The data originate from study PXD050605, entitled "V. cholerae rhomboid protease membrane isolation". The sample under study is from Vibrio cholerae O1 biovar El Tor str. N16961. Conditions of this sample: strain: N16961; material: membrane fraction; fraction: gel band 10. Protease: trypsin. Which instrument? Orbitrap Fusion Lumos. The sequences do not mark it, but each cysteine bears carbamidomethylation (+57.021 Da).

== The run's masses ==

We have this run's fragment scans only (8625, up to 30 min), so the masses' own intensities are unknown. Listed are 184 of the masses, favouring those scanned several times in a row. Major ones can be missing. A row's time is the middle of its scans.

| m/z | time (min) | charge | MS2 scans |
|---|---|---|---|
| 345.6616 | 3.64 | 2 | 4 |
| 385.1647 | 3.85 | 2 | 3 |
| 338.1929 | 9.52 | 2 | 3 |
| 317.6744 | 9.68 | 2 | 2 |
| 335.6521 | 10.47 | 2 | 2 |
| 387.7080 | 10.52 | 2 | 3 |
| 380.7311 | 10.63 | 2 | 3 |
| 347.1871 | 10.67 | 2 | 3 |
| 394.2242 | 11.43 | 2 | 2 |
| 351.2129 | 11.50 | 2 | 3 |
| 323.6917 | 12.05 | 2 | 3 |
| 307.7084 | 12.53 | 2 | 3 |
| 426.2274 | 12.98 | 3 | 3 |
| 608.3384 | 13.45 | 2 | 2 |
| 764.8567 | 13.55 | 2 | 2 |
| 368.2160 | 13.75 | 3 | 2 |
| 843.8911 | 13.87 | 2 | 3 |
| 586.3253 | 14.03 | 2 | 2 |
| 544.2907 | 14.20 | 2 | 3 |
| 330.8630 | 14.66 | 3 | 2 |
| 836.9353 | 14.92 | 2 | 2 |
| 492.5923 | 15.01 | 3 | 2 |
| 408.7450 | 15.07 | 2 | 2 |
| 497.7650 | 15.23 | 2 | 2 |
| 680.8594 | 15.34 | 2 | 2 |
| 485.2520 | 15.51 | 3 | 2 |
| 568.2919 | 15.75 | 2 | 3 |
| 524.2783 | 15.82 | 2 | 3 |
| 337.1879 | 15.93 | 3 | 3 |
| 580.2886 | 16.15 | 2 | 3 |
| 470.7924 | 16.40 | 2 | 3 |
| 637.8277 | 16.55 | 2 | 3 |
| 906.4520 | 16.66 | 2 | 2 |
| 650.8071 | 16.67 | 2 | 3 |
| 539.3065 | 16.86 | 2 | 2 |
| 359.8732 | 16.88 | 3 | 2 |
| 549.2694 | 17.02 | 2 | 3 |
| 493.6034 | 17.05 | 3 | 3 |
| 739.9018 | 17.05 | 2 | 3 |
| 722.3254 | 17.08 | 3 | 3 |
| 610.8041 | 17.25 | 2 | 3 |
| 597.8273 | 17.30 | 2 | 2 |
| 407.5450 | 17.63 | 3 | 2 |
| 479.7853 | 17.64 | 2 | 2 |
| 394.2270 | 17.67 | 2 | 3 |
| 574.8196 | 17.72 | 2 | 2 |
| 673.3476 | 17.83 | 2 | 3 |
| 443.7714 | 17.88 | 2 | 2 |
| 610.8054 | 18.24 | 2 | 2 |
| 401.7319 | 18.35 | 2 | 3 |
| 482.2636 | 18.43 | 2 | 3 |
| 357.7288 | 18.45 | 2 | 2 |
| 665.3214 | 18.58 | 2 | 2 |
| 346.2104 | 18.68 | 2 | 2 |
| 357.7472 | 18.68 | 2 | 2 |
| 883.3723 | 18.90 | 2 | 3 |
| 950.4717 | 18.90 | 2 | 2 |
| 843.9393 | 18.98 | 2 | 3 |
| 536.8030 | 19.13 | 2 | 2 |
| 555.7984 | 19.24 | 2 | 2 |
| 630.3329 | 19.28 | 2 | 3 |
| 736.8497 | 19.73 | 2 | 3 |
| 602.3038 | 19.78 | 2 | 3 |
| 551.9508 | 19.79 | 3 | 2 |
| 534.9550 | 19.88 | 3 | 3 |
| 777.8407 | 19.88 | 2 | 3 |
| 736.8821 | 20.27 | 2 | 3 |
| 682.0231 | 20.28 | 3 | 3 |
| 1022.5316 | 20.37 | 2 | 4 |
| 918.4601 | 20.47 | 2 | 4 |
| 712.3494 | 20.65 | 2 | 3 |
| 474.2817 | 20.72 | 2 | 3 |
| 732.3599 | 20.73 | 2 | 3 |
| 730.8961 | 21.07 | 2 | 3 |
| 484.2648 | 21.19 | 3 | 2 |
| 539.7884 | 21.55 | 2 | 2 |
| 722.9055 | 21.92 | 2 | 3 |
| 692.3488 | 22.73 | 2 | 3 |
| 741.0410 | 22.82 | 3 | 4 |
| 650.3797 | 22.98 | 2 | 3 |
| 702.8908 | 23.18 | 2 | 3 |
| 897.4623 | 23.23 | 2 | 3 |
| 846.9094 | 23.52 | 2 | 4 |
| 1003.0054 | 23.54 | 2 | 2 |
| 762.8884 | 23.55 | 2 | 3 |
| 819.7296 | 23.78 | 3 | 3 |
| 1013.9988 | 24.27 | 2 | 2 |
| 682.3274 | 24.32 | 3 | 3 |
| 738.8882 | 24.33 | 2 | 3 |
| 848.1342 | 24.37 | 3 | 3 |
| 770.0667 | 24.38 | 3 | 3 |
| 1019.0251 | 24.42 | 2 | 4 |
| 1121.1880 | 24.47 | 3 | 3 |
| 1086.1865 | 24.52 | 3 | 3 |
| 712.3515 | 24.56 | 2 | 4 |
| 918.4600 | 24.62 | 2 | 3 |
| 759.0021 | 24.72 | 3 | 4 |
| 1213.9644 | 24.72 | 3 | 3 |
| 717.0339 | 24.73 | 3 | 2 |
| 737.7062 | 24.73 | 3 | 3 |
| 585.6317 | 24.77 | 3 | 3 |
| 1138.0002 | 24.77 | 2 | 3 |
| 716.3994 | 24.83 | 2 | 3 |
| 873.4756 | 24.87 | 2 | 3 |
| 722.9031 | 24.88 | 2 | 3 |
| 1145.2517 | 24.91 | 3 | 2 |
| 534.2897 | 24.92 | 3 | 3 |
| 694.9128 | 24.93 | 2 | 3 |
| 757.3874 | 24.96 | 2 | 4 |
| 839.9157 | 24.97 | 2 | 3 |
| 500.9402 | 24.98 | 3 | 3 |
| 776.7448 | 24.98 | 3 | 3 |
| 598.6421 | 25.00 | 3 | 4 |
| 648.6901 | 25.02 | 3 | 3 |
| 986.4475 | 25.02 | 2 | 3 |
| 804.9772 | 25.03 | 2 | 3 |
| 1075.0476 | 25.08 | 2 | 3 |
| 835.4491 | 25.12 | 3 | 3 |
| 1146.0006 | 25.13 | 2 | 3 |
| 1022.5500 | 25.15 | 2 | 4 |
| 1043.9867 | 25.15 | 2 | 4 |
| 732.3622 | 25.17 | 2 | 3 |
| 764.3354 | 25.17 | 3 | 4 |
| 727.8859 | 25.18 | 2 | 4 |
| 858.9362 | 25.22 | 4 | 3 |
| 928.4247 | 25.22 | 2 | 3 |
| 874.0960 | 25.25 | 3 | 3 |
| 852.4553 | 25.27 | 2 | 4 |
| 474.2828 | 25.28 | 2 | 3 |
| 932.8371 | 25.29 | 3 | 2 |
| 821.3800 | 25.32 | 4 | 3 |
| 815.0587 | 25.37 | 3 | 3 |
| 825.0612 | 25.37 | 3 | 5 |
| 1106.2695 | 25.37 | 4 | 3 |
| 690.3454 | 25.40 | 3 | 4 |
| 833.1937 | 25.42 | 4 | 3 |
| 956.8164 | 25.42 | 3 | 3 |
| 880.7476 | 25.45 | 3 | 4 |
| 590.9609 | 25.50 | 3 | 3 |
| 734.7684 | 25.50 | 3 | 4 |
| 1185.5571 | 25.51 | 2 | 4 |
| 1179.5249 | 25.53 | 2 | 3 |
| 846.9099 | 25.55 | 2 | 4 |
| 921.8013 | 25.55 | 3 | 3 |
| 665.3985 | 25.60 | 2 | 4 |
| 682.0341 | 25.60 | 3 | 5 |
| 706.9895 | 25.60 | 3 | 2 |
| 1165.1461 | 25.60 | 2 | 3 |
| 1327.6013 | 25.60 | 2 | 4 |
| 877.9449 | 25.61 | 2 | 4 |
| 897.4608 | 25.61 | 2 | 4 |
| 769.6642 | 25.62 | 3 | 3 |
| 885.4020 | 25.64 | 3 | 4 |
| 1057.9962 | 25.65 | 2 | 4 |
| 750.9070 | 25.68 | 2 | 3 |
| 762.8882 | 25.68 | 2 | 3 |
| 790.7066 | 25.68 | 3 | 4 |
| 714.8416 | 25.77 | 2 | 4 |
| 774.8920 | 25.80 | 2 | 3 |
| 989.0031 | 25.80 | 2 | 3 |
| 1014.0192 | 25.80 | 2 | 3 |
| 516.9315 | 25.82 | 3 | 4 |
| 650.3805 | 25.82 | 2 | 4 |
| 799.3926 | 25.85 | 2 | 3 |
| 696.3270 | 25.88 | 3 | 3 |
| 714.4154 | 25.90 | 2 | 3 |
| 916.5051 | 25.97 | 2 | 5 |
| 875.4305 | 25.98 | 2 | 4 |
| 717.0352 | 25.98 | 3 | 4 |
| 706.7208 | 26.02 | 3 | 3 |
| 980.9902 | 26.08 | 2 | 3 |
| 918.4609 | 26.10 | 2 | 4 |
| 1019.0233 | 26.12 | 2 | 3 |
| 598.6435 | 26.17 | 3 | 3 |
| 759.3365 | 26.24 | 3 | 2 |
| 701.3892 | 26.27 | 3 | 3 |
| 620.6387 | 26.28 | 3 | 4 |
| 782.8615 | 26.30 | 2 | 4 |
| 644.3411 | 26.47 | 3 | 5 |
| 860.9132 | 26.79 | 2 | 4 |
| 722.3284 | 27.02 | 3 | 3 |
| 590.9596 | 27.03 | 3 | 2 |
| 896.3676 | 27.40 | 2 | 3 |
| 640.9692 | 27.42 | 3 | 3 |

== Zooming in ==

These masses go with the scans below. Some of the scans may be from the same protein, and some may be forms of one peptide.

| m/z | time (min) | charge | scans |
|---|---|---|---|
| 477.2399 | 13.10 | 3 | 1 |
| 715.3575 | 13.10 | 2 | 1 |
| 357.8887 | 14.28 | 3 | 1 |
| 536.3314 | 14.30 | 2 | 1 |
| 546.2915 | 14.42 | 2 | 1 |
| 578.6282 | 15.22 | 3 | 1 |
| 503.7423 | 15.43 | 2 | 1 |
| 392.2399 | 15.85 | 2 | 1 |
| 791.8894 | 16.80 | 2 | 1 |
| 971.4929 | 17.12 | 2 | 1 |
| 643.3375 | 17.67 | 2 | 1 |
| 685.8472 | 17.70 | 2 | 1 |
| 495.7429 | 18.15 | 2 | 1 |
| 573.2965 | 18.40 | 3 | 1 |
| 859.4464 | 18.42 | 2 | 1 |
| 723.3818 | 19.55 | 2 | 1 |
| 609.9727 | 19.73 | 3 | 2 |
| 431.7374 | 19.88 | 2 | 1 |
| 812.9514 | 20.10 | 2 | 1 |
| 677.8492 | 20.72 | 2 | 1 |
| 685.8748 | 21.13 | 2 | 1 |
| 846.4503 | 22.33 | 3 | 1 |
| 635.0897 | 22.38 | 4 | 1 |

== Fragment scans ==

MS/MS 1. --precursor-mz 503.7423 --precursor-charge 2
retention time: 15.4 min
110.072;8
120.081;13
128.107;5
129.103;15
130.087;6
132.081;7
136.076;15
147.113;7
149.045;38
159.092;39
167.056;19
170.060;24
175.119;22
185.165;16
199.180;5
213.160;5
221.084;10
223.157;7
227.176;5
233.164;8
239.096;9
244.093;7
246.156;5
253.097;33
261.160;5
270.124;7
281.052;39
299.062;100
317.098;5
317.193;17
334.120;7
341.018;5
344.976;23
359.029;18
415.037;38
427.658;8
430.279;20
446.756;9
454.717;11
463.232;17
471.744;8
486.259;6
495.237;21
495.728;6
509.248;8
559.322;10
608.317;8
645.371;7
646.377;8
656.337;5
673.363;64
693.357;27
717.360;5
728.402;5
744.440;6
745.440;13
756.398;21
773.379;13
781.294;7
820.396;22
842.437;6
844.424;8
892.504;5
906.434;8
Best hit: WM(+15.99)NEIAAR
Assignment confidence: confident
Other possibilities: none close
Protein: Glutathione S-transferase, putative (VC_A0584, Q9KM05)
Fragment assignments: 673.363 y6; 159.092 imm. W; 175.119 y1; 820.396 y7; 756.398 y7-CH4SO; 495.237 precursor-NH3²⁺; 430.279 y4; 317.193 y3; 559.322 y5; 471.744 precursor-CH4SO²⁺; 270.124 b2-CH4SO; 334.120 b2; 656.337 y6-NH3; 246.156 y2

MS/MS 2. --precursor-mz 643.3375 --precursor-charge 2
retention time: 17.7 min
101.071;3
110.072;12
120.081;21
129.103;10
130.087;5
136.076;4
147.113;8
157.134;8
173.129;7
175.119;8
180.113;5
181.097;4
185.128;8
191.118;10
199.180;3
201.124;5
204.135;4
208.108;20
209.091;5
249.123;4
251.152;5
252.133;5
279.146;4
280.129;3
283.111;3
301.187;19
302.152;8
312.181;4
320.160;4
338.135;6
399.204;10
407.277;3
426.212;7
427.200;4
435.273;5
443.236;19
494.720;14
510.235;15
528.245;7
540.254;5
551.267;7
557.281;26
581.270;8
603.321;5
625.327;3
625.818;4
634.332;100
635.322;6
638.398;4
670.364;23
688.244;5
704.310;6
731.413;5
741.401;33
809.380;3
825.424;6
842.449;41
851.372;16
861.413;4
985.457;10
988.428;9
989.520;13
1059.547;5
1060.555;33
Best hit: QPAFTAINPNGR
Assignment confidence: confident
Other possibilities: none close
Protein: Glutathione S-transferase, putative (VC_A0584, Q9KM05)
Fragment assignments: 634.332 precursor-H2O²⁺; 842.449 y8; 741.401 y7; 1060.555 y10; 557.281 y5; 670.364 y6; 120.081 imm. F; 208.108 b2-H2O; 443.236 y4; 989.520 y9; 175.119 y1; 302.152 internal-AFT-H2O; 528.245 b5-NH3; 426.212 b4-H2O; 825.424 b8-H2O; 209.091 b2-NH3; 540.254 y5-NH3; 320.160 internal-AFT; 427.200 b4-NH3; 249.123 internal-FT; 279.146 b3-H2O; 280.129 b3-NH3; 101.071 a1
Probable co-eluting peptide: ALLHFCENPGK (2+), giving 147.113 y1; 185.128 b2; 204.135 y2; 301.187 y3; 435.273 b4; 851.372 y7; 985.457 b8; 988.428 y8

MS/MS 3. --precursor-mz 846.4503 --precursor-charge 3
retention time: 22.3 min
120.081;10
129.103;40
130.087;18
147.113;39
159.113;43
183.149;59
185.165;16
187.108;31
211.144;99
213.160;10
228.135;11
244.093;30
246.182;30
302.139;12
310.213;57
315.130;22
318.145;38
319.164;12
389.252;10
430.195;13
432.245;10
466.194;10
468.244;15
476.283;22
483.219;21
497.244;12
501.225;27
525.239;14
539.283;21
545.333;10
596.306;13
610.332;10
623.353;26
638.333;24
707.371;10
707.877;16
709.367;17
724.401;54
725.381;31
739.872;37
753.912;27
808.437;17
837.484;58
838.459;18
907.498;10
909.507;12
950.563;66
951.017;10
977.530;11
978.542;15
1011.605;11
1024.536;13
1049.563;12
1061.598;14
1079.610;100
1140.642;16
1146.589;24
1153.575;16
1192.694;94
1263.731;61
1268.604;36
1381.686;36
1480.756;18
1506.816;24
Best hit: SGKDHLAVFEEALENVRPAVEVK
Assignment confidence: probable
Other possibilities: none close
Protein: Small ribosomal subunit protein uS7 (rpsG, Q9KUZ8)
Fragment assignments: 129.103 y1-H2O; 147.113 y1; 246.182 y2; 638.333 b6; 1146.589 b21²⁺; 130.087 y1-NH3; 808.437 b8; 709.367 b7; 1140.642 y10; 525.239 b5; 1011.605 y9; 545.333 y5; 120.081 imm. F; 610.332 a6
Probable co-eluting peptide: SVDQALELLTFSNKK (2+), giving 187.108 b2; 302.139 b3; 389.252 y3; 430.195 b4; 476.283 y4; 623.353 y5; 724.401 y6; 837.484 y7; 1079.610 y9; 1192.694 y10; 1263.731 y11; 1506.816 y13

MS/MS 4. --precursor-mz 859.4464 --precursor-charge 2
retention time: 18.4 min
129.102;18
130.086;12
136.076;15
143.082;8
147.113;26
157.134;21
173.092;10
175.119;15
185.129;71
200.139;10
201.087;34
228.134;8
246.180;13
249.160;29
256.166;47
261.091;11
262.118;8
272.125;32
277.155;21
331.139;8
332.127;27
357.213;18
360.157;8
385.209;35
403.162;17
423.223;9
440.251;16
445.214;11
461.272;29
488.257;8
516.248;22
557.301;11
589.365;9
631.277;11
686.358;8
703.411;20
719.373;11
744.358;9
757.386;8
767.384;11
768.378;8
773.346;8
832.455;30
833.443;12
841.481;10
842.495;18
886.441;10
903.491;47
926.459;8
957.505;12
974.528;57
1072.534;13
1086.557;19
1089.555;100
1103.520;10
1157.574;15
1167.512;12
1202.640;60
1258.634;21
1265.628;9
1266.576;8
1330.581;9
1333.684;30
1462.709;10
Best hit: LAAEMLDAAENKGSAVK
Assignment confidence: confident
Other possibilities: none close
Protein: Small ribosomal subunit protein uS7 (rpsG, Q9KUZ8)
Fragment assignments: 1089.555 y11; 185.129 b2; 1202.640 y12; 974.528 y10; 903.491 y9; 256.166 b3; 385.209 b4; 201.087 internal-AE; 272.125 internal-AAE; 1333.684 y13; 832.455 y8; 461.272 y5; 332.127 internal-AEM; 147.113 y1; 516.248 b5; 157.134 a2; 703.411 y7; 357.213 a4; 129.102 y1-H2O; 403.162 internal-AAEM; 246.180 y2; 1072.534 y11-NH3; 130.086 y1-NH3; 957.505 y10-NH3; 445.214 internal-AEML; 767.384 y15²⁺; 261.091 internal-EM; 886.441 b9; 173.092 internal-AE-CO; 744.358 b7; 589.365 y6; 488.257 a5; 143.082 internal-AA; 360.157 internal-MLD

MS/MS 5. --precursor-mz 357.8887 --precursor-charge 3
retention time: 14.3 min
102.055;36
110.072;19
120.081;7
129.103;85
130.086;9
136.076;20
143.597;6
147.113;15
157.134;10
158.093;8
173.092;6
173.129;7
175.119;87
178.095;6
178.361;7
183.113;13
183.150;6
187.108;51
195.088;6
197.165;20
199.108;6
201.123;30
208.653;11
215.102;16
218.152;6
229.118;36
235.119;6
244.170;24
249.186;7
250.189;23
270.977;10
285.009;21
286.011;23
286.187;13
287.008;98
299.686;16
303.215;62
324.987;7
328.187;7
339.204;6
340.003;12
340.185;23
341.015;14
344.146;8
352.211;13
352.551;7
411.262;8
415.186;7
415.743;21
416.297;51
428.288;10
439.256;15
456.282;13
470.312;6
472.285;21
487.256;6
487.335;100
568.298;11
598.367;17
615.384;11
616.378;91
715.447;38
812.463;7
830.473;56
Best hit: KLDVEALKR
Assignment confidence: confident
Other possibilities: none close
Protein: Catalase-peroxidase (katG, Q9KRS6)
Fragment assignments: 487.335 y4; 616.378 y5; 175.119 y1; 303.215 y2; 830.473 y7; 416.297 y3; 187.108 internal-DV-CO; 715.447 y6; 102.055 imm. E; 229.118 internal-LD; 201.123 internal-LD-CO; 244.170 y4²⁺; 340.185 b3-NH3; 415.743 y7²⁺; 472.285 y8²⁺; 598.367 y5-H2O; 299.686 y5-H2O²⁺; 215.102 internal-DV; 439.256 b4-NH3; 352.211 precursor-NH3³⁺; 456.282 b4; 286.187 y2-NH3; 568.298 b5-NH3; 208.653 y3²⁺; 428.288 a4; 344.146 internal-DVE; 158.093 y1-NH3; 328.187 internal-LDV; 812.463 y7-H2O; 339.204 b3-H2O; 143.597 y2-NH3²⁺; 470.312 y4-NH3

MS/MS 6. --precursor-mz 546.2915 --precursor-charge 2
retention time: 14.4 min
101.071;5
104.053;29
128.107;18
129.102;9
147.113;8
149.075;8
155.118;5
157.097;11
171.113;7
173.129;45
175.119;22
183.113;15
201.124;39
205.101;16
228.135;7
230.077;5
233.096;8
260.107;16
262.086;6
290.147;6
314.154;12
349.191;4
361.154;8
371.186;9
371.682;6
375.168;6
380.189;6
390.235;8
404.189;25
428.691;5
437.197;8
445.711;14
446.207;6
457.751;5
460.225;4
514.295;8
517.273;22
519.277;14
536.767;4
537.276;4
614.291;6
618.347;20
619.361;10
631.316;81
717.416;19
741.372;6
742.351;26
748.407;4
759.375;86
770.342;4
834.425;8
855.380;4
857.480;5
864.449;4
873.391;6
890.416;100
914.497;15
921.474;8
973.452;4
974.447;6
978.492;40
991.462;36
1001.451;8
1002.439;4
Best hit: IGGM(+15.99)VVEGSVK
Assignment confidence: confident
Other possibilities: none close
Protein: Cytochrome c-type biogenesis protein CcmE (ccmE, Q9KQE7)
Fragment assignments: 759.375 b8; 978.492 y10; 104.053 imm. M; 618.347 y6; 717.416 y7; 914.497 y10-CH4SO; 519.277 y5; 129.102 y1-H2O; 361.154 internal-GGM(+15.99)V; 514.295 precursor-CH4SO²⁺; 921.474 y9; 147.113 y1; 390.235 y4; 228.135 b3; 171.113 b2; 262.086 internal-GGM(+15.99); 375.168 b4; 864.449 y8

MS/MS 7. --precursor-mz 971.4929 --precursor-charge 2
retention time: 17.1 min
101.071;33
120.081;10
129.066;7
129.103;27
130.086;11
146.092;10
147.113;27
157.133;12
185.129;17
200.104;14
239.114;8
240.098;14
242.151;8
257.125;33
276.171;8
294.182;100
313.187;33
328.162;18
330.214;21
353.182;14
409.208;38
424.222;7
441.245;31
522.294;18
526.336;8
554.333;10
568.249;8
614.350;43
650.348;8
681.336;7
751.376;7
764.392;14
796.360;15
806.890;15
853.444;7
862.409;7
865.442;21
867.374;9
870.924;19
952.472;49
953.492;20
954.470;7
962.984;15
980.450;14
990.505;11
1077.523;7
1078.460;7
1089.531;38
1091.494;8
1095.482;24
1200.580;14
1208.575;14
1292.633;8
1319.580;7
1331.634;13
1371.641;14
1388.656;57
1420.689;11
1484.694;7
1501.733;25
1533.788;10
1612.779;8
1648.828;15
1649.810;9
Best hit: LAQQLGNQHSTNQLDFK
Assignment confidence: confident
Other possibilities: none close
Protein: Cyclic nucleotide-binding domain-containing protein (VC_0300, Q9KV57)
Fragment assignments: 294.182 y2; 1388.656 y12; 952.472 y8; 1089.531 y9; 409.208 y3; 101.071 imm. Q; 257.125 internal-QQ; 313.187 b3; 441.245 b4; 147.113 y1; 129.103 y1-H2O; 1501.733 y13; 865.442 y7; 870.924 y15-NH3²⁺; 522.294 y4; 328.162 internal-AQQ; 185.129 b2; 962.984 precursor-NH3²⁺; 1648.828 b15; 806.890 y14-NH3²⁺; 200.104 internal-AQ; 764.392 y6; 1371.641 y12-NH3; 1200.580 y10-NH3; 1331.634 y11; 157.133 a2; 130.086 y1-NH3; 1420.689 b13; 990.505 b9; 120.081 imm. F; 554.333 b5; 1533.788 b14; 650.348 y5; 1612.779 y14-NH3; 242.151 internal-QL; 1292.633 b12; 276.171 y2-H2O; 526.336 a5; 1484.694 y13-NH3; 751.376 y13²⁺; 853.444 b8; 424.222 b4-NH3

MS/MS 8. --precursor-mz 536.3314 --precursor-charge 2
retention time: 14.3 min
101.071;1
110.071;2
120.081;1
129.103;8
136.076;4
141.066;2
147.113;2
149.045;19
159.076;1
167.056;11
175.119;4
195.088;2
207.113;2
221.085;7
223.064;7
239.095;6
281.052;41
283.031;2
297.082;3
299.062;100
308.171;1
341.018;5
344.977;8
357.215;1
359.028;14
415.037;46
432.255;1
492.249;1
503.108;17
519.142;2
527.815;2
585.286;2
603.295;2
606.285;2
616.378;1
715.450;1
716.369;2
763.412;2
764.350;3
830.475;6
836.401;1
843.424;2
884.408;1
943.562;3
The same neutral mass as scan 5, in a different charge state and at about the same time. Recurring here: that scan's y1, y5, y6 and y7.
Best hit: KLDVEALKR
Assignment confidence: probable
Other possibilities: none close
Protein: Catalase-peroxidase (katG, Q9KRS6)
Fragment assignments: 830.475 y7; 175.119 y1; 943.562 y8; 527.815 precursor-NH3²⁺; 357.215 b3; 715.450 y6; 616.378 y5

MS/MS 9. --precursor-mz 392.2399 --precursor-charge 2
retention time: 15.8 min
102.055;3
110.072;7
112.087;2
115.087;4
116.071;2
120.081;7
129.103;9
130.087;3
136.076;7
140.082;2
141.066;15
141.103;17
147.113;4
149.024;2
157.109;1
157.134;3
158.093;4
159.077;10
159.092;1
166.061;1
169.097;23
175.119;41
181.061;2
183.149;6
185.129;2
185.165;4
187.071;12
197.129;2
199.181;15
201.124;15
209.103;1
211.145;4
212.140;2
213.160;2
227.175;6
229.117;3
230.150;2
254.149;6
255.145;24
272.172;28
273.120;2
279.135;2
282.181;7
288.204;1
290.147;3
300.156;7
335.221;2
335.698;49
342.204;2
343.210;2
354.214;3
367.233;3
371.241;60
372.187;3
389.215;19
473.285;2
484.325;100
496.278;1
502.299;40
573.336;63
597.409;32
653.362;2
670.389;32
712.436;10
Best hit: IPAIVDR
Assignment confidence: confident
Other possibilities: none close
Protein: Glutathione S-transferase, putative (VC_A0584, Q9KM05)
Fragment assignments: 573.336 y5; 335.698 y6²⁺; 175.119 y1; 502.299 y4; 670.389 y6; 389.215 y3; 282.181 b3; 183.149 a2; 158.093 y1-NH3; 211.145 b2; 290.147 y2; 372.187 y3-NH3; 273.120 y2-NH3; 112.087 imm. R-NH3; 653.362 y6-NH3; 496.278 internal-PAIVD; 157.109 y1-H2O

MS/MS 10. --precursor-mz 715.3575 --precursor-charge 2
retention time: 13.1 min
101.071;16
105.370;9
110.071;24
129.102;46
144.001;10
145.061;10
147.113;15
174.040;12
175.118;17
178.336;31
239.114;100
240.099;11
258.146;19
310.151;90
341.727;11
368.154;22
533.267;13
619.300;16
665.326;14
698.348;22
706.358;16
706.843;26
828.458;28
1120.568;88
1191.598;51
Best hit: THAPLQYSQEQK
Assignment confidence: probable
Other possibilities: none close
Protein: Cytochrome c-type biogenesis protein CcmE (ccmE, Q9KQE7)
Fragment assignments: 239.114 b2; 310.151 b3; 1120.568 y9; 1191.598 y10; 129.102 y1-H2O; 706.843 precursor-NH3²⁺; 110.071 imm. H; 258.146 y2-NH3; 619.300 y5; 101.071 imm. Q; 706.358 precursor-H2O²⁺; 147.113 y1

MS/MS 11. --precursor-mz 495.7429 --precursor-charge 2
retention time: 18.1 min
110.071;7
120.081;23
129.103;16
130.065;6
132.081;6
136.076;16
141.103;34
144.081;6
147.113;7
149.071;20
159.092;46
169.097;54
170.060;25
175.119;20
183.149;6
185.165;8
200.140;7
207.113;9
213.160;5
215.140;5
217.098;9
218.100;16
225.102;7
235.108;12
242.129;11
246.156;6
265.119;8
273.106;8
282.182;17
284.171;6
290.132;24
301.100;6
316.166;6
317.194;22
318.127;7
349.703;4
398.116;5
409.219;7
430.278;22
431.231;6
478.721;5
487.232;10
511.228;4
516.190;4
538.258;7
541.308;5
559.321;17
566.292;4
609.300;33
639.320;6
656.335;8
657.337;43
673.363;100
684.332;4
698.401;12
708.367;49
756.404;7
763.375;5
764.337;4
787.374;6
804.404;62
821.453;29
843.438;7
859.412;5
Relative to scan 1, the neutral mass is about 16.00 Da lighter. Shared peaks include scan 1's y1, y2, y3, y4, y5 and y6. Moved by the same mass: scan 1's b2 to 318.127, y7 to 804.404.
Best hit: WMNEIAAR
Assignment confidence: confident
Other possibilities: none close
Protein: Glutathione S-transferase, putative (VC_A0584, Q9KM05)
Fragment assignments: 673.363 y6; 804.404 y7; 159.092 imm. W; 290.132 a2; 430.278 y4; 317.194 y3; 175.119 y1; 559.321 y5; 487.232 precursor-NH3²⁺; 656.335 y6-NH3; 318.127 b2; 246.156 y2; 787.374 y7-NH3; 541.308 y5-H2O

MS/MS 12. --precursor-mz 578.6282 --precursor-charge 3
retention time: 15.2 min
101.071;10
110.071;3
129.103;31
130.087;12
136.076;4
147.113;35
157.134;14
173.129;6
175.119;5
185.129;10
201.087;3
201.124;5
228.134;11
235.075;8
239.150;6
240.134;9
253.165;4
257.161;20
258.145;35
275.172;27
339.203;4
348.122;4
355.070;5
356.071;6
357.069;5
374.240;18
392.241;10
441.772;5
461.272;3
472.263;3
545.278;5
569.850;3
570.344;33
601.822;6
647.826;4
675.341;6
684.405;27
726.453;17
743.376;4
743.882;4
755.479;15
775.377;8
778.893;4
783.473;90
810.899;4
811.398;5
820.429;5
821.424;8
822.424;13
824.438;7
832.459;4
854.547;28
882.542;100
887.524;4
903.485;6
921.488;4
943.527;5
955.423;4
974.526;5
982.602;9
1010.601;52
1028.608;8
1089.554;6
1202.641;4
Compared with scan 4, this peptide measures about 15.98 Da heavier. Recurring here: that scan's b2, y1, y5, y8, y9, y10, y11 and y12. Moved by the same mass, divided by the ion's charge: scan 4's y15²⁺ to 775.377.
Best hit: LAAEM(+15.99)LDAAENKGSAVK
Assignment confidence: confident
Other possibilities: none close
Protein: Small ribosomal subunit protein uS7 (rpsG, Q9KUZ8)
Fragment assignments: 147.113 y1; 129.103 y1-H2O; 157.134 a2; 130.087 y1-NH3; 185.129 b2; 775.377 y15²⁺; 1089.554 y11; 675.341 y13²⁺; 903.485 y9; 601.822 y12²⁺; 974.526 y10; 811.398 y16²⁺ M+1; 545.278 y11²⁺; 743.882 y15-CH4SO²⁺ M+1; 832.459 y8; 810.899 y16²⁺; 743.376 y15-CH4SO²⁺; 1202.641 y12; 461.272 y5

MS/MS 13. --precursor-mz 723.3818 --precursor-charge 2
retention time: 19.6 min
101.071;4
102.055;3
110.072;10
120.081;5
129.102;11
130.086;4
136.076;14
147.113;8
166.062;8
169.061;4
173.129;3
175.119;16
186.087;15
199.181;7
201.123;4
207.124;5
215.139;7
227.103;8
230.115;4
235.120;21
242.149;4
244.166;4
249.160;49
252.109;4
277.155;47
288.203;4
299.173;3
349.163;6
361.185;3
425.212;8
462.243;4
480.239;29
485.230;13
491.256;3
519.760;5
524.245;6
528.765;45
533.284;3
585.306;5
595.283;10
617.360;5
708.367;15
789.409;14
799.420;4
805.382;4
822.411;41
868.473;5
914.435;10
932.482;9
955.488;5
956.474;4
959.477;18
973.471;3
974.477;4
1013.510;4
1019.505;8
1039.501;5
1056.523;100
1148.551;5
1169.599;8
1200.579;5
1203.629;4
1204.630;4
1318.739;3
Best hit: LYIPHNLAYGER
Assignment confidence: confident
Other possibilities: none close
Protein: Peptidyl-prolyl cis-trans isomerase (VC_2568, Q9KP11)
Fragment assignments: 1056.523 y9; 249.160 a2; 277.155 b2; 528.765 y9²⁺; 822.411 y7; 480.239 y8²⁺; 235.120 internal-PH; 959.477 y8; 175.119 y1; 708.367 y6; 136.076 imm. Y; 110.072 imm. H; 595.283 y5; 1169.599 y10; 524.245 y4; 349.163 internal-PHN; 585.306 y10²⁺; 1039.501 y9-NH3; 207.124 internal-PH-CO; 519.760 y9-H2O²⁺; 462.243 internal-IPHN; 805.382 y7-NH3; 252.109 internal-HN; 299.173 internal-NLA; 102.055 imm. E; 533.284 internal-PHNLA; 361.185 y3

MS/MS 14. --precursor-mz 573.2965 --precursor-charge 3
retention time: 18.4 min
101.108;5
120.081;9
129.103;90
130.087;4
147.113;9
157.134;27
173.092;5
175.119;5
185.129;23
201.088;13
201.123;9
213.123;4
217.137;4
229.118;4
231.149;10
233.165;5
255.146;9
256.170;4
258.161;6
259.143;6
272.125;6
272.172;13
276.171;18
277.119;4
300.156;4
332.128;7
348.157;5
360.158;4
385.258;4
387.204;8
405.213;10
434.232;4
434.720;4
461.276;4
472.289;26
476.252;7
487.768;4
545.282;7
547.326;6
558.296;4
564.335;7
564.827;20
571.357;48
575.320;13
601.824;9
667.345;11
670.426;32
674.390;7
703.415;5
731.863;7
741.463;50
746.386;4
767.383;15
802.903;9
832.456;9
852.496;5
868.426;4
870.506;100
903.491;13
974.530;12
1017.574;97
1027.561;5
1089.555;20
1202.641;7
The same neutral mass as scan 4, in a different charge state and at about the same time. Recurring here: scan 4's y5, y7, y8, y9, y10, y11, y12 and y15²⁺.
Best hit: LAAEMLDAAENKGSAVK
Assignment confidence: probable
Other possibilities: none close
Protein: Small ribosomal subunit protein uS7 (rpsG, Q9KUZ8)
Fragment assignments: 129.103 y1-H2O; 571.357 y6-H2O; 157.134 a2; 185.129 b2; 1089.555 y11; 767.383 y15²⁺; 903.491 y9; 974.530 y10; 667.345 y13²⁺; 832.456 y8; 601.824 y12²⁺; 802.903 y16²⁺; 147.113 y1; 1202.641 y12; 332.128 internal-AEM; 731.863 y14²⁺; 545.282 y11²⁺; 272.125 internal-AAE; 703.415 y7; 101.108 imm. K; 130.087 y1-NH3; 461.276 y5; 487.768 y10²⁺; 256.170 b3; 868.426 b9-H2O; 300.156 internal-LDA; 360.158 internal-MLD
Probable co-eluting peptide: KFEAVVSIPR (2+), giving 175.119 y1; 272.172 y2; 276.171 b2; 385.258 y3; 405.213 b3; 472.289 y4; 476.252 b4; 575.320 b5; 670.426 y6; 674.390 b6; 741.463 y7; 870.506 y8; 1017.574 y9

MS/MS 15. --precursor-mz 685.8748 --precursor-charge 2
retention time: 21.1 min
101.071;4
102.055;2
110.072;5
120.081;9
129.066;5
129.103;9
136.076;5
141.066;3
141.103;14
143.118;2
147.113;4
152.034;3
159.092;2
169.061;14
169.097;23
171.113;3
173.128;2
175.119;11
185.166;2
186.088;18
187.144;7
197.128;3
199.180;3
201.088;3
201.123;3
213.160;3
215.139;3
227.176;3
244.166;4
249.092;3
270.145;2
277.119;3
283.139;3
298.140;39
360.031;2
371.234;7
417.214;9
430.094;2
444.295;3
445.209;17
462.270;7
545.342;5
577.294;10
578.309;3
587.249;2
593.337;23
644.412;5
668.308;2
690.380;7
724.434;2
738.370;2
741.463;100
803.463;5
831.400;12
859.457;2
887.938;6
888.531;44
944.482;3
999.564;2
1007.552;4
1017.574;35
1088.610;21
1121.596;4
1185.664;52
Best hit: GQPAEFPVTGVIR
Assignment confidence: confident
Other possibilities: none close
Protein: Peptidyl-prolyl cis-trans isomerase (VC_2568, Q9KP11)
Fragment assignments: 741.463 y7; 1185.664 y11; 888.531 y8; 298.140 internal-PAE; 1017.574 y9; 169.097 internal-PA; 593.337 y11²⁺; 1088.610 y10; 186.088 b2; 445.209 internal-PAEF; 141.103 internal-PA-CO; 169.061 b2-NH3; 175.119 y1; 120.081 imm. F; 371.234 y7²⁺; 545.342 y5; 644.412 y6; 101.071 imm. Q; 444.295 y4; 201.123 internal-VT; 213.160 internal-VI; 283.139 b3; 201.088 internal-AE; 197.128 internal-PV; 277.119 internal-EF; 999.564 y9-H2O; 185.166 internal-VI-CO; 724.434 y7-NH3; 173.128 internal-VT-CO; 102.055 imm. E
Probable co-eluting peptide: M(+15.99)TNGFLIDSISR (2+), giving 249.092 b2; 462.270 y4; 577.294 y5; 690.380 y6; 803.463 y7; 1007.552 y9; 1121.596 y10

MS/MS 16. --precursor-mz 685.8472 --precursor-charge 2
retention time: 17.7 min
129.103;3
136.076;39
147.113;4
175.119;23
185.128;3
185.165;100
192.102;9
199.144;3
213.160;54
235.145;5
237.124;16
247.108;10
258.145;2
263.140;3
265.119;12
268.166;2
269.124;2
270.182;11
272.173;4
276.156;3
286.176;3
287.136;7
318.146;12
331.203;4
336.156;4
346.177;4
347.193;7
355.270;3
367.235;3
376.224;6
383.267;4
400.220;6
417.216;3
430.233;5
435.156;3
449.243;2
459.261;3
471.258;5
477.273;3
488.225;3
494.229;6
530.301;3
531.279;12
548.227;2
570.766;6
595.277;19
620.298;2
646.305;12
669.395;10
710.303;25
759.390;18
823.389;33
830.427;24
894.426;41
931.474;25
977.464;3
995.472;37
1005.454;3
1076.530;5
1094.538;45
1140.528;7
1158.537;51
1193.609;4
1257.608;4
Best hit: IVYTALDTM(+15.99)AEK
Assignment confidence: confident
Other possibilities: none close
Protein: Small ribosomal subunit protein uS7 (rpsG, Q9KUZ8)
Fragment assignments: 185.165 a2; 213.160 b2; 1158.537 y10; 1094.538 y10-CH4SO; 894.426 y8; 136.076 imm. Y; 995.472 y9; 823.389 y7; 931.474 y9-CH4SO; 710.303 y6; 830.427 y8-CH4SO; 595.277 y5; 759.390 y7-CH4SO; 237.124 internal-YT-CO; 265.119 internal-YT; 318.146 internal-YTA-H2O; 646.305 y6-CH4SO; 531.279 y5-CH4SO; 247.108 internal-YT-H2O; 347.193 y3; 1140.528 y10-H2O; 494.229 y4; 376.224 b3; 570.766 y10-H2O²⁺; 235.145 internal-VY-CO; 430.233 y4-CH4SO; 1257.608 y11; 1193.609 y11-CH4SO; 147.113 y1; 336.156 internal-YTA; 977.464 y9-H2O; 459.261 b4-H2O; 263.140 internal-VY; 530.301 b5-H2O; 276.156 y2; 477.273 b4; 185.128 internal-AL; 129.103 y1-H2O; 286.176 internal-TAL; 435.156 internal-DTM(+15.99)A; 268.166 internal-TAL-H2O; 258.145 y2-H2O; 620.298 y11-H2O²⁺; 449.243 internal-YTAL

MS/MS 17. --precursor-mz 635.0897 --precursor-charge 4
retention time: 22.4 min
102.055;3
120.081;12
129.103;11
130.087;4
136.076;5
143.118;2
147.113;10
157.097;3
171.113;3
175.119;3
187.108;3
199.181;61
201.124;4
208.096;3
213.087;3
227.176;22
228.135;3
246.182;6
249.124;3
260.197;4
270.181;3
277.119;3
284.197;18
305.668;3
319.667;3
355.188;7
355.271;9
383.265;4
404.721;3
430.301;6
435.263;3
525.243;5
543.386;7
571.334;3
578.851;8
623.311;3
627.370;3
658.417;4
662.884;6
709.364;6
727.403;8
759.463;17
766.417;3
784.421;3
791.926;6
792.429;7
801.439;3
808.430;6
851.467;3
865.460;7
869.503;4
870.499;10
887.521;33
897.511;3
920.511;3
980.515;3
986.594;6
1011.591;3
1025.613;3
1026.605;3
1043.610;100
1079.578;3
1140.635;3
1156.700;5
Same neutral mass as scan 3, at another charge and at about the same time. Recurring here: that scan's b5, b7, b8, y1, y2, y9 and y10.
Best hit: SGKDHLAVFEEALENVRPAVEVK
Assignment confidence: confident
Other possibilities: none close
Protein: Small ribosomal subunit protein uS7 (rpsG, Q9KUZ8)
Fragment assignments: 120.081 imm. F; 129.103 y1-H2O; 147.113 y1; 727.403 y13²⁺; 865.460 y15²⁺; 355.188 b7²⁺; 792.429 y14²⁺ M+1; 709.364 b7; 246.182 y2; 791.926 y14²⁺; 662.884 y12²⁺; 808.430 b8; 525.243 b5; 130.087 y1-NH3; 319.667 b6²⁺; 627.370 y11²⁺; 404.721 b8²⁺; 1011.591 y9; 1140.635 y10; 102.055 imm. E

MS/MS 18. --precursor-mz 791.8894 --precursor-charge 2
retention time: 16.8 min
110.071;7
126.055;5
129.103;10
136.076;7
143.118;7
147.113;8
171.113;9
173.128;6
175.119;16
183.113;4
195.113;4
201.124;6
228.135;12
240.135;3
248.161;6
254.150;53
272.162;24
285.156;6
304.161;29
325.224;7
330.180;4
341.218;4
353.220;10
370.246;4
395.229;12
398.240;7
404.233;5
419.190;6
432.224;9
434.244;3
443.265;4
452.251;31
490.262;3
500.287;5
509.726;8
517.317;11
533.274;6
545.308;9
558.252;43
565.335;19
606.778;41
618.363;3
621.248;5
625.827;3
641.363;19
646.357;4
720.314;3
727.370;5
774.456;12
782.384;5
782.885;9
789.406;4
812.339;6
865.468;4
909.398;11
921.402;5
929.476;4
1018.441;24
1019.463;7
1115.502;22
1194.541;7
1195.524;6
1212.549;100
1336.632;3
Best hit: GLTVPPPSNVSDDER
Assignment confidence: confident
Other possibilities: none close
Protein: Glutathione S-transferase, putative (VC_A0584, Q9KM05)
Fragment assignments: 1212.549 y11; 254.150 b3-H2O; 558.252 y10²⁺; 606.778 y11²⁺; 304.161 y2; 1018.441 y9; 272.162 b3; 1115.502 y10; 565.335 b6; 175.119 y1; 395.229 internal-TVPP; 353.220 b4-H2O; 782.885 precursor-H2O²⁺; 171.113 b2; 509.726 y9²⁺; 143.118 a2; 1194.541 y11-H2O; 1195.524 y11-NH3; 419.190 y3; 201.124 internal-TV; 173.128 internal-TV-CO; 621.248 y5; 195.113 internal-PP; 183.113 internal-TV-H2O; 720.314 y6

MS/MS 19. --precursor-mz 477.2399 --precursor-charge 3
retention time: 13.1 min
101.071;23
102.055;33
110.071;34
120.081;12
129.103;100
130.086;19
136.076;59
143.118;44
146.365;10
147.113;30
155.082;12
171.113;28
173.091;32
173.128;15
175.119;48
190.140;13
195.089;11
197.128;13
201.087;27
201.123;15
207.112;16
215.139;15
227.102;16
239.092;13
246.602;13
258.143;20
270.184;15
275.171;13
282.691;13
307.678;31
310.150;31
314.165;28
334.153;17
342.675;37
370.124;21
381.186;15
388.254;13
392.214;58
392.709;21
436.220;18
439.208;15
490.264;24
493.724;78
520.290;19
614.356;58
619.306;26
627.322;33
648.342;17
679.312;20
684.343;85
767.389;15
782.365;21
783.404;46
Same neutral mass as scan 10, in a different charge state and at about the same time. Shared peaks include scan 10's b3, y1 and y5.
Best hit: THAPLQYSQEQK
Assignment confidence: probable
Other possibilities: none close
Protein: Cytochrome c-type biogenesis protein CcmE (ccmE, Q9KQE7)
Fragment assignments: 129.103 y1-H2O; 136.076 imm. Y; 110.071 imm. H; 102.055 imm. E; 310.150 b3; 147.113 y1; 619.306 y5; 101.071 imm. Q; 782.365 y6; 258.143 y2-NH3; 520.290 b5; 130.086 y1-NH3; 648.342 b6; 275.171 y2

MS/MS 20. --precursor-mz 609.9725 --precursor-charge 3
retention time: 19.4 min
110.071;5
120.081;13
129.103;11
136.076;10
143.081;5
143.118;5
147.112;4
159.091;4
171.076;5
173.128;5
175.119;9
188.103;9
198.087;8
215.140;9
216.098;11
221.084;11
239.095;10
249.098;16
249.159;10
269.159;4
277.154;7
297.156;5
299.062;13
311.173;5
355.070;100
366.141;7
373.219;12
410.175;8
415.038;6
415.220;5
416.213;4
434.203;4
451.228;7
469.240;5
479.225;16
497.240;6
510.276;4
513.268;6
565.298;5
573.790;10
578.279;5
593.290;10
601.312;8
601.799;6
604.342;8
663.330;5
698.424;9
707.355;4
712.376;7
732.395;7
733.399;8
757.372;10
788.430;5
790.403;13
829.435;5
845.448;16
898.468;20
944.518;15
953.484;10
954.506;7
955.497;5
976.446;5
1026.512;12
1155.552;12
Best hit: NTVTSGIEGAWTTHPTR
Assignment confidence: confident
Other possibilities: none close
Protein: Catalase-peroxidase (katG, Q9KRS6)
Fragment assignments: 1026.512 y9; 373.219 y3; 1155.552 y10; 216.098 b2; 757.372 y14²⁺; 175.119 y1; 188.103 a2; 198.087 b2-H2O; 712.376 y6; 110.071 imm. H; 578.279 y10²⁺; 663.330 y12²⁺; 297.156 b3-H2O; 510.276 y4; 159.091 imm. W; 416.213 b4

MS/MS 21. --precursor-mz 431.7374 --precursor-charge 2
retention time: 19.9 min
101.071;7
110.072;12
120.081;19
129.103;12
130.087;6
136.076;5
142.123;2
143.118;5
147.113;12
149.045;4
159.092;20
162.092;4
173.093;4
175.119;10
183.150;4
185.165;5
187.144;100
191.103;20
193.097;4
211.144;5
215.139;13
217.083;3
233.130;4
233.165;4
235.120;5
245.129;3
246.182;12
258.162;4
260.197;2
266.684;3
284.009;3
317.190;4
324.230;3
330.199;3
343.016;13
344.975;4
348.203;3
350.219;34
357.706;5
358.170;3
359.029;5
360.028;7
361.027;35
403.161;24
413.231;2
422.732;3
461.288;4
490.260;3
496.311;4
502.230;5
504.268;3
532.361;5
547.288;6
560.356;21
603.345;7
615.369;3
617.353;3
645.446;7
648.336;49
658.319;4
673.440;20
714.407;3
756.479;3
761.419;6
Best hit: TLTDWVK
Assignment confidence: confident
Other possibilities: none close
Protein: Cyclic nucleotide-binding domain-containing protein (VC_0300, Q9KV57)
Fragment assignments: 187.144 a2; 648.336 y5; 403.161 internal-TDW; 159.092 imm. W; 215.139 b2; 147.113 y1; 129.103 y1-H2O; 246.182 y2; 130.087 y1-NH3; 547.288 y4; 761.419 y6; 502.230 internal-TDWV; 422.732 precursor-H2O²⁺

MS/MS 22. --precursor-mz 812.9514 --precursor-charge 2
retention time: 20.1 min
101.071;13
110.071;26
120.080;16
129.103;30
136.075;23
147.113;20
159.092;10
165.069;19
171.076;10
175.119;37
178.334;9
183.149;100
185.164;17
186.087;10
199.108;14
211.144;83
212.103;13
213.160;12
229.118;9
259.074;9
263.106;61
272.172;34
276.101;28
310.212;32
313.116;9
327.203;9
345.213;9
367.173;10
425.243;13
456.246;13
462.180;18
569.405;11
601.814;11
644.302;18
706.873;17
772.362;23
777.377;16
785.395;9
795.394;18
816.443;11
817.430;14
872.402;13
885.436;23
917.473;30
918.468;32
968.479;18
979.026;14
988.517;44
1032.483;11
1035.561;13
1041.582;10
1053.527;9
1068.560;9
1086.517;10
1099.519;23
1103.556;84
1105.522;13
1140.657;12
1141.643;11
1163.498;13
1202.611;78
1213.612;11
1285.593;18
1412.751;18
Best hit: EGQGIVAQGVLVEPTK
Assignment confidence: probable
Other possibilities: none close
Protein: Cytochrome c-type biogenesis protein CcmE (ccmE, Q9KQE7)
Fragment assignments: 129.103 y1-H2O; 147.113 y1; 1035.561 b11-NH3; 101.071 imm. Q; 456.246 y4-H2O; 1140.657 y11; 1041.582 y10; 327.203 y3-H2O; 345.213 y3
Probable co-eluting peptide: M(+15.99)QWM(+15.99)MLQQDEPR (2+), giving 175.119 y1; 272.172 y2; 276.101 b2; 462.180 b3; 644.302 y5; 772.362 y6; 885.436 y7

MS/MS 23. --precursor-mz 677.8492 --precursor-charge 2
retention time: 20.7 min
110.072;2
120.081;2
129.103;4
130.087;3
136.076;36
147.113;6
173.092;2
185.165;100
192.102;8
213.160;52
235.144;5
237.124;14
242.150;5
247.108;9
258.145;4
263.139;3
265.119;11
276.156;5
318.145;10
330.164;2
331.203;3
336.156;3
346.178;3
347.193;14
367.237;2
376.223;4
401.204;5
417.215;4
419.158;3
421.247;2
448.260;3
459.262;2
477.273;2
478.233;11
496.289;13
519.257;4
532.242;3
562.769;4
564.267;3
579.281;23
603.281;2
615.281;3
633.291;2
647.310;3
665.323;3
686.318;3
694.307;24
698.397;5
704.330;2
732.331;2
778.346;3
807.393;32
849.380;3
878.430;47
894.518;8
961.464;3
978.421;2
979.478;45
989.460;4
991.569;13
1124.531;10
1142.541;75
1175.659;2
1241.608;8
Against scan 16, the neutral mass is about 16.00 Da lighter. Shared peaks include that scan's b2, b3, b4, y1, y2 and y3. Moved by the same mass: scan 16's y4 to 478.233, y5 to 579.281, y6 to 694.307, y7 to 807.393, y8 to 878.430.
Best hit: IVYTALDTMAEK
Assignment confidence: confident
Other possibilities: none close
Protein: Small ribosomal subunit protein uS7 (rpsG, Q9KUZ8)
Fragment assignments: 185.165 a2; 1142.541 y10; 213.160 b2; 878.430 y8; 979.478 y9; 136.076 imm. Y; 807.393 y7; 694.307 y6; 579.281 y5; 347.193 y3; 237.124 internal-YT-CO; 478.233 y4; 265.119 internal-YT; 1124.531 y10-H2O; 318.145 internal-YTA-H2O; 247.108 internal-YT-H2O; 1241.608 y11; 147.113 y1; 276.156 y2; 235.144 internal-VY-CO; 401.204 internal-TALD; 562.769 y10-H2O²⁺; 258.145 y2-H2O; 376.223 b3; 129.103 y1-H2O; 336.156 internal-YTA; 419.158 internal-DTMA; 961.464 y9-H2O; 263.139 internal-VY; 130.087 y1-NH3; 459.262 b4-H2O; 173.092 internal-TA; 330.164 y3-NH3; 477.273 b4
Probable co-eluting peptide: LQVAAGMANPSPPVGPALGQR (3+), giving 242.150 b2; 698.397 y7; 894.518 y9; 991.569 y10; 1175.659 y12

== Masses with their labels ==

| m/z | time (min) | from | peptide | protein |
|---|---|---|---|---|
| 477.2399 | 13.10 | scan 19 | THAPLQYSQEQK | ccmE |
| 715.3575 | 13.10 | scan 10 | THAPLQYSQEQK | ccmE |
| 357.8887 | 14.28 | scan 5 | KLDVEALKR | katG |
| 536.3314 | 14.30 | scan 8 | KLDVEALKR | katG |
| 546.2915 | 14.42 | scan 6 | IGGM(+15.99)VVEGSVK | ccmE |
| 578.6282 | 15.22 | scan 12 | LAAEM(+15.99)LDAAENKGSAVK | rpsG |
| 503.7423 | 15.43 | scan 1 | WM(+15.99)NEIAAR | Glutathione S-transferase, putative (Q9KM05) |
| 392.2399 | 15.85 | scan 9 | IPAIVDR | Glutathione S-transferase, putative (Q9KM05) |
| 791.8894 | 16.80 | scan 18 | GLTVPPPSNVSDDER | Glutathione S-transferase, putative (Q9KM05) |
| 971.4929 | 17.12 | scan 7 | LAQQLGNQHSTNQLDFK | Cyclic nucleotide-binding domain-containing protein (Q9KV57) |
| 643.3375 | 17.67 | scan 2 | QPAFTAINPNGR | Glutathione S-transferase, putative (Q9KM05) |
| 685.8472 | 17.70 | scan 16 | IVYTALDTM(+15.99)AEK | rpsG |
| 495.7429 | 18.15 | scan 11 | WMNEIAAR | Glutathione S-transferase, putative (Q9KM05) |
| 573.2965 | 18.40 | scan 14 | LAAEMLDAAENKGSAVK | rpsG |
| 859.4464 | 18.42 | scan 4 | LAAEMLDAAENKGSAVK | rpsG |
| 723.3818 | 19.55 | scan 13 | LYIPHNLAYGER | Peptidyl-prolyl cis-trans isomerase (Q9KP11) |
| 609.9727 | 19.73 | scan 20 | NTVTSGIEGAWTTHPTR | katG |
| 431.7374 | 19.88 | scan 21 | TLTDWVK | Cyclic nucleotide-binding domain-containing protein (Q9KV57) |
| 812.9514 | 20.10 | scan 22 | EGQGIVAQGVLVEPTK | ccmE |
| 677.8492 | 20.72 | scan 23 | IVYTALDTMAEK | rpsG |
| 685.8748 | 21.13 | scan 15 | GQPAEFPVTGVIR | Peptidyl-prolyl cis-trans isomerase (Q9KP11) |
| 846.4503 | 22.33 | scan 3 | SGKDHLAVFEEALENVRPAVEVK | rpsG |
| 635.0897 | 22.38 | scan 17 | SGKDHLAVFEEALENVRPAVEVK | rpsG |

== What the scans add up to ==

- Scans 1, 2, 9, 11 and 18: 4 peptides of Glutathione S-transferase, putative (VC_A0584, Q9KM05). These scans cover residues 40-58, 185-192 and 198-212 of its 222 residues.
- Scans 3, 4, 12, 14, 16, 17 and 23: 3 peptides of Small ribosomal subunit protein uS7 (rpsG, Q9KUZ8). These scans cover residues 42-76 and 120-136 of its 156 residues.
- Scans 5, 8 and 20: 2 peptides of Catalase-peroxidase (katG, Q9KRS6). These scans cover residues 61-69 and 308-324 of its 724 residues.
- Scans 6, 10, 19 and 22: 3 peptides of Cytochrome c-type biogenesis protein CcmE (ccmE, Q9KQE7). These scans cover residues 60-70, 103-118 and 144-155 of its 160 residues.
- Scans 7 and 21: 2 peptides of Cyclic nucleotide-binding domain-containing protein (VC_0300, Q9KV57). These scans cover residues 421-427 and 559-575 of its 607 residues.
- Scans 13 and 15: 2 peptides of Peptidyl-prolyl cis-trans isomerase (VC_2568, Q9KP11). These scans cover residues 147-159 and 176-187 of its 209 residues.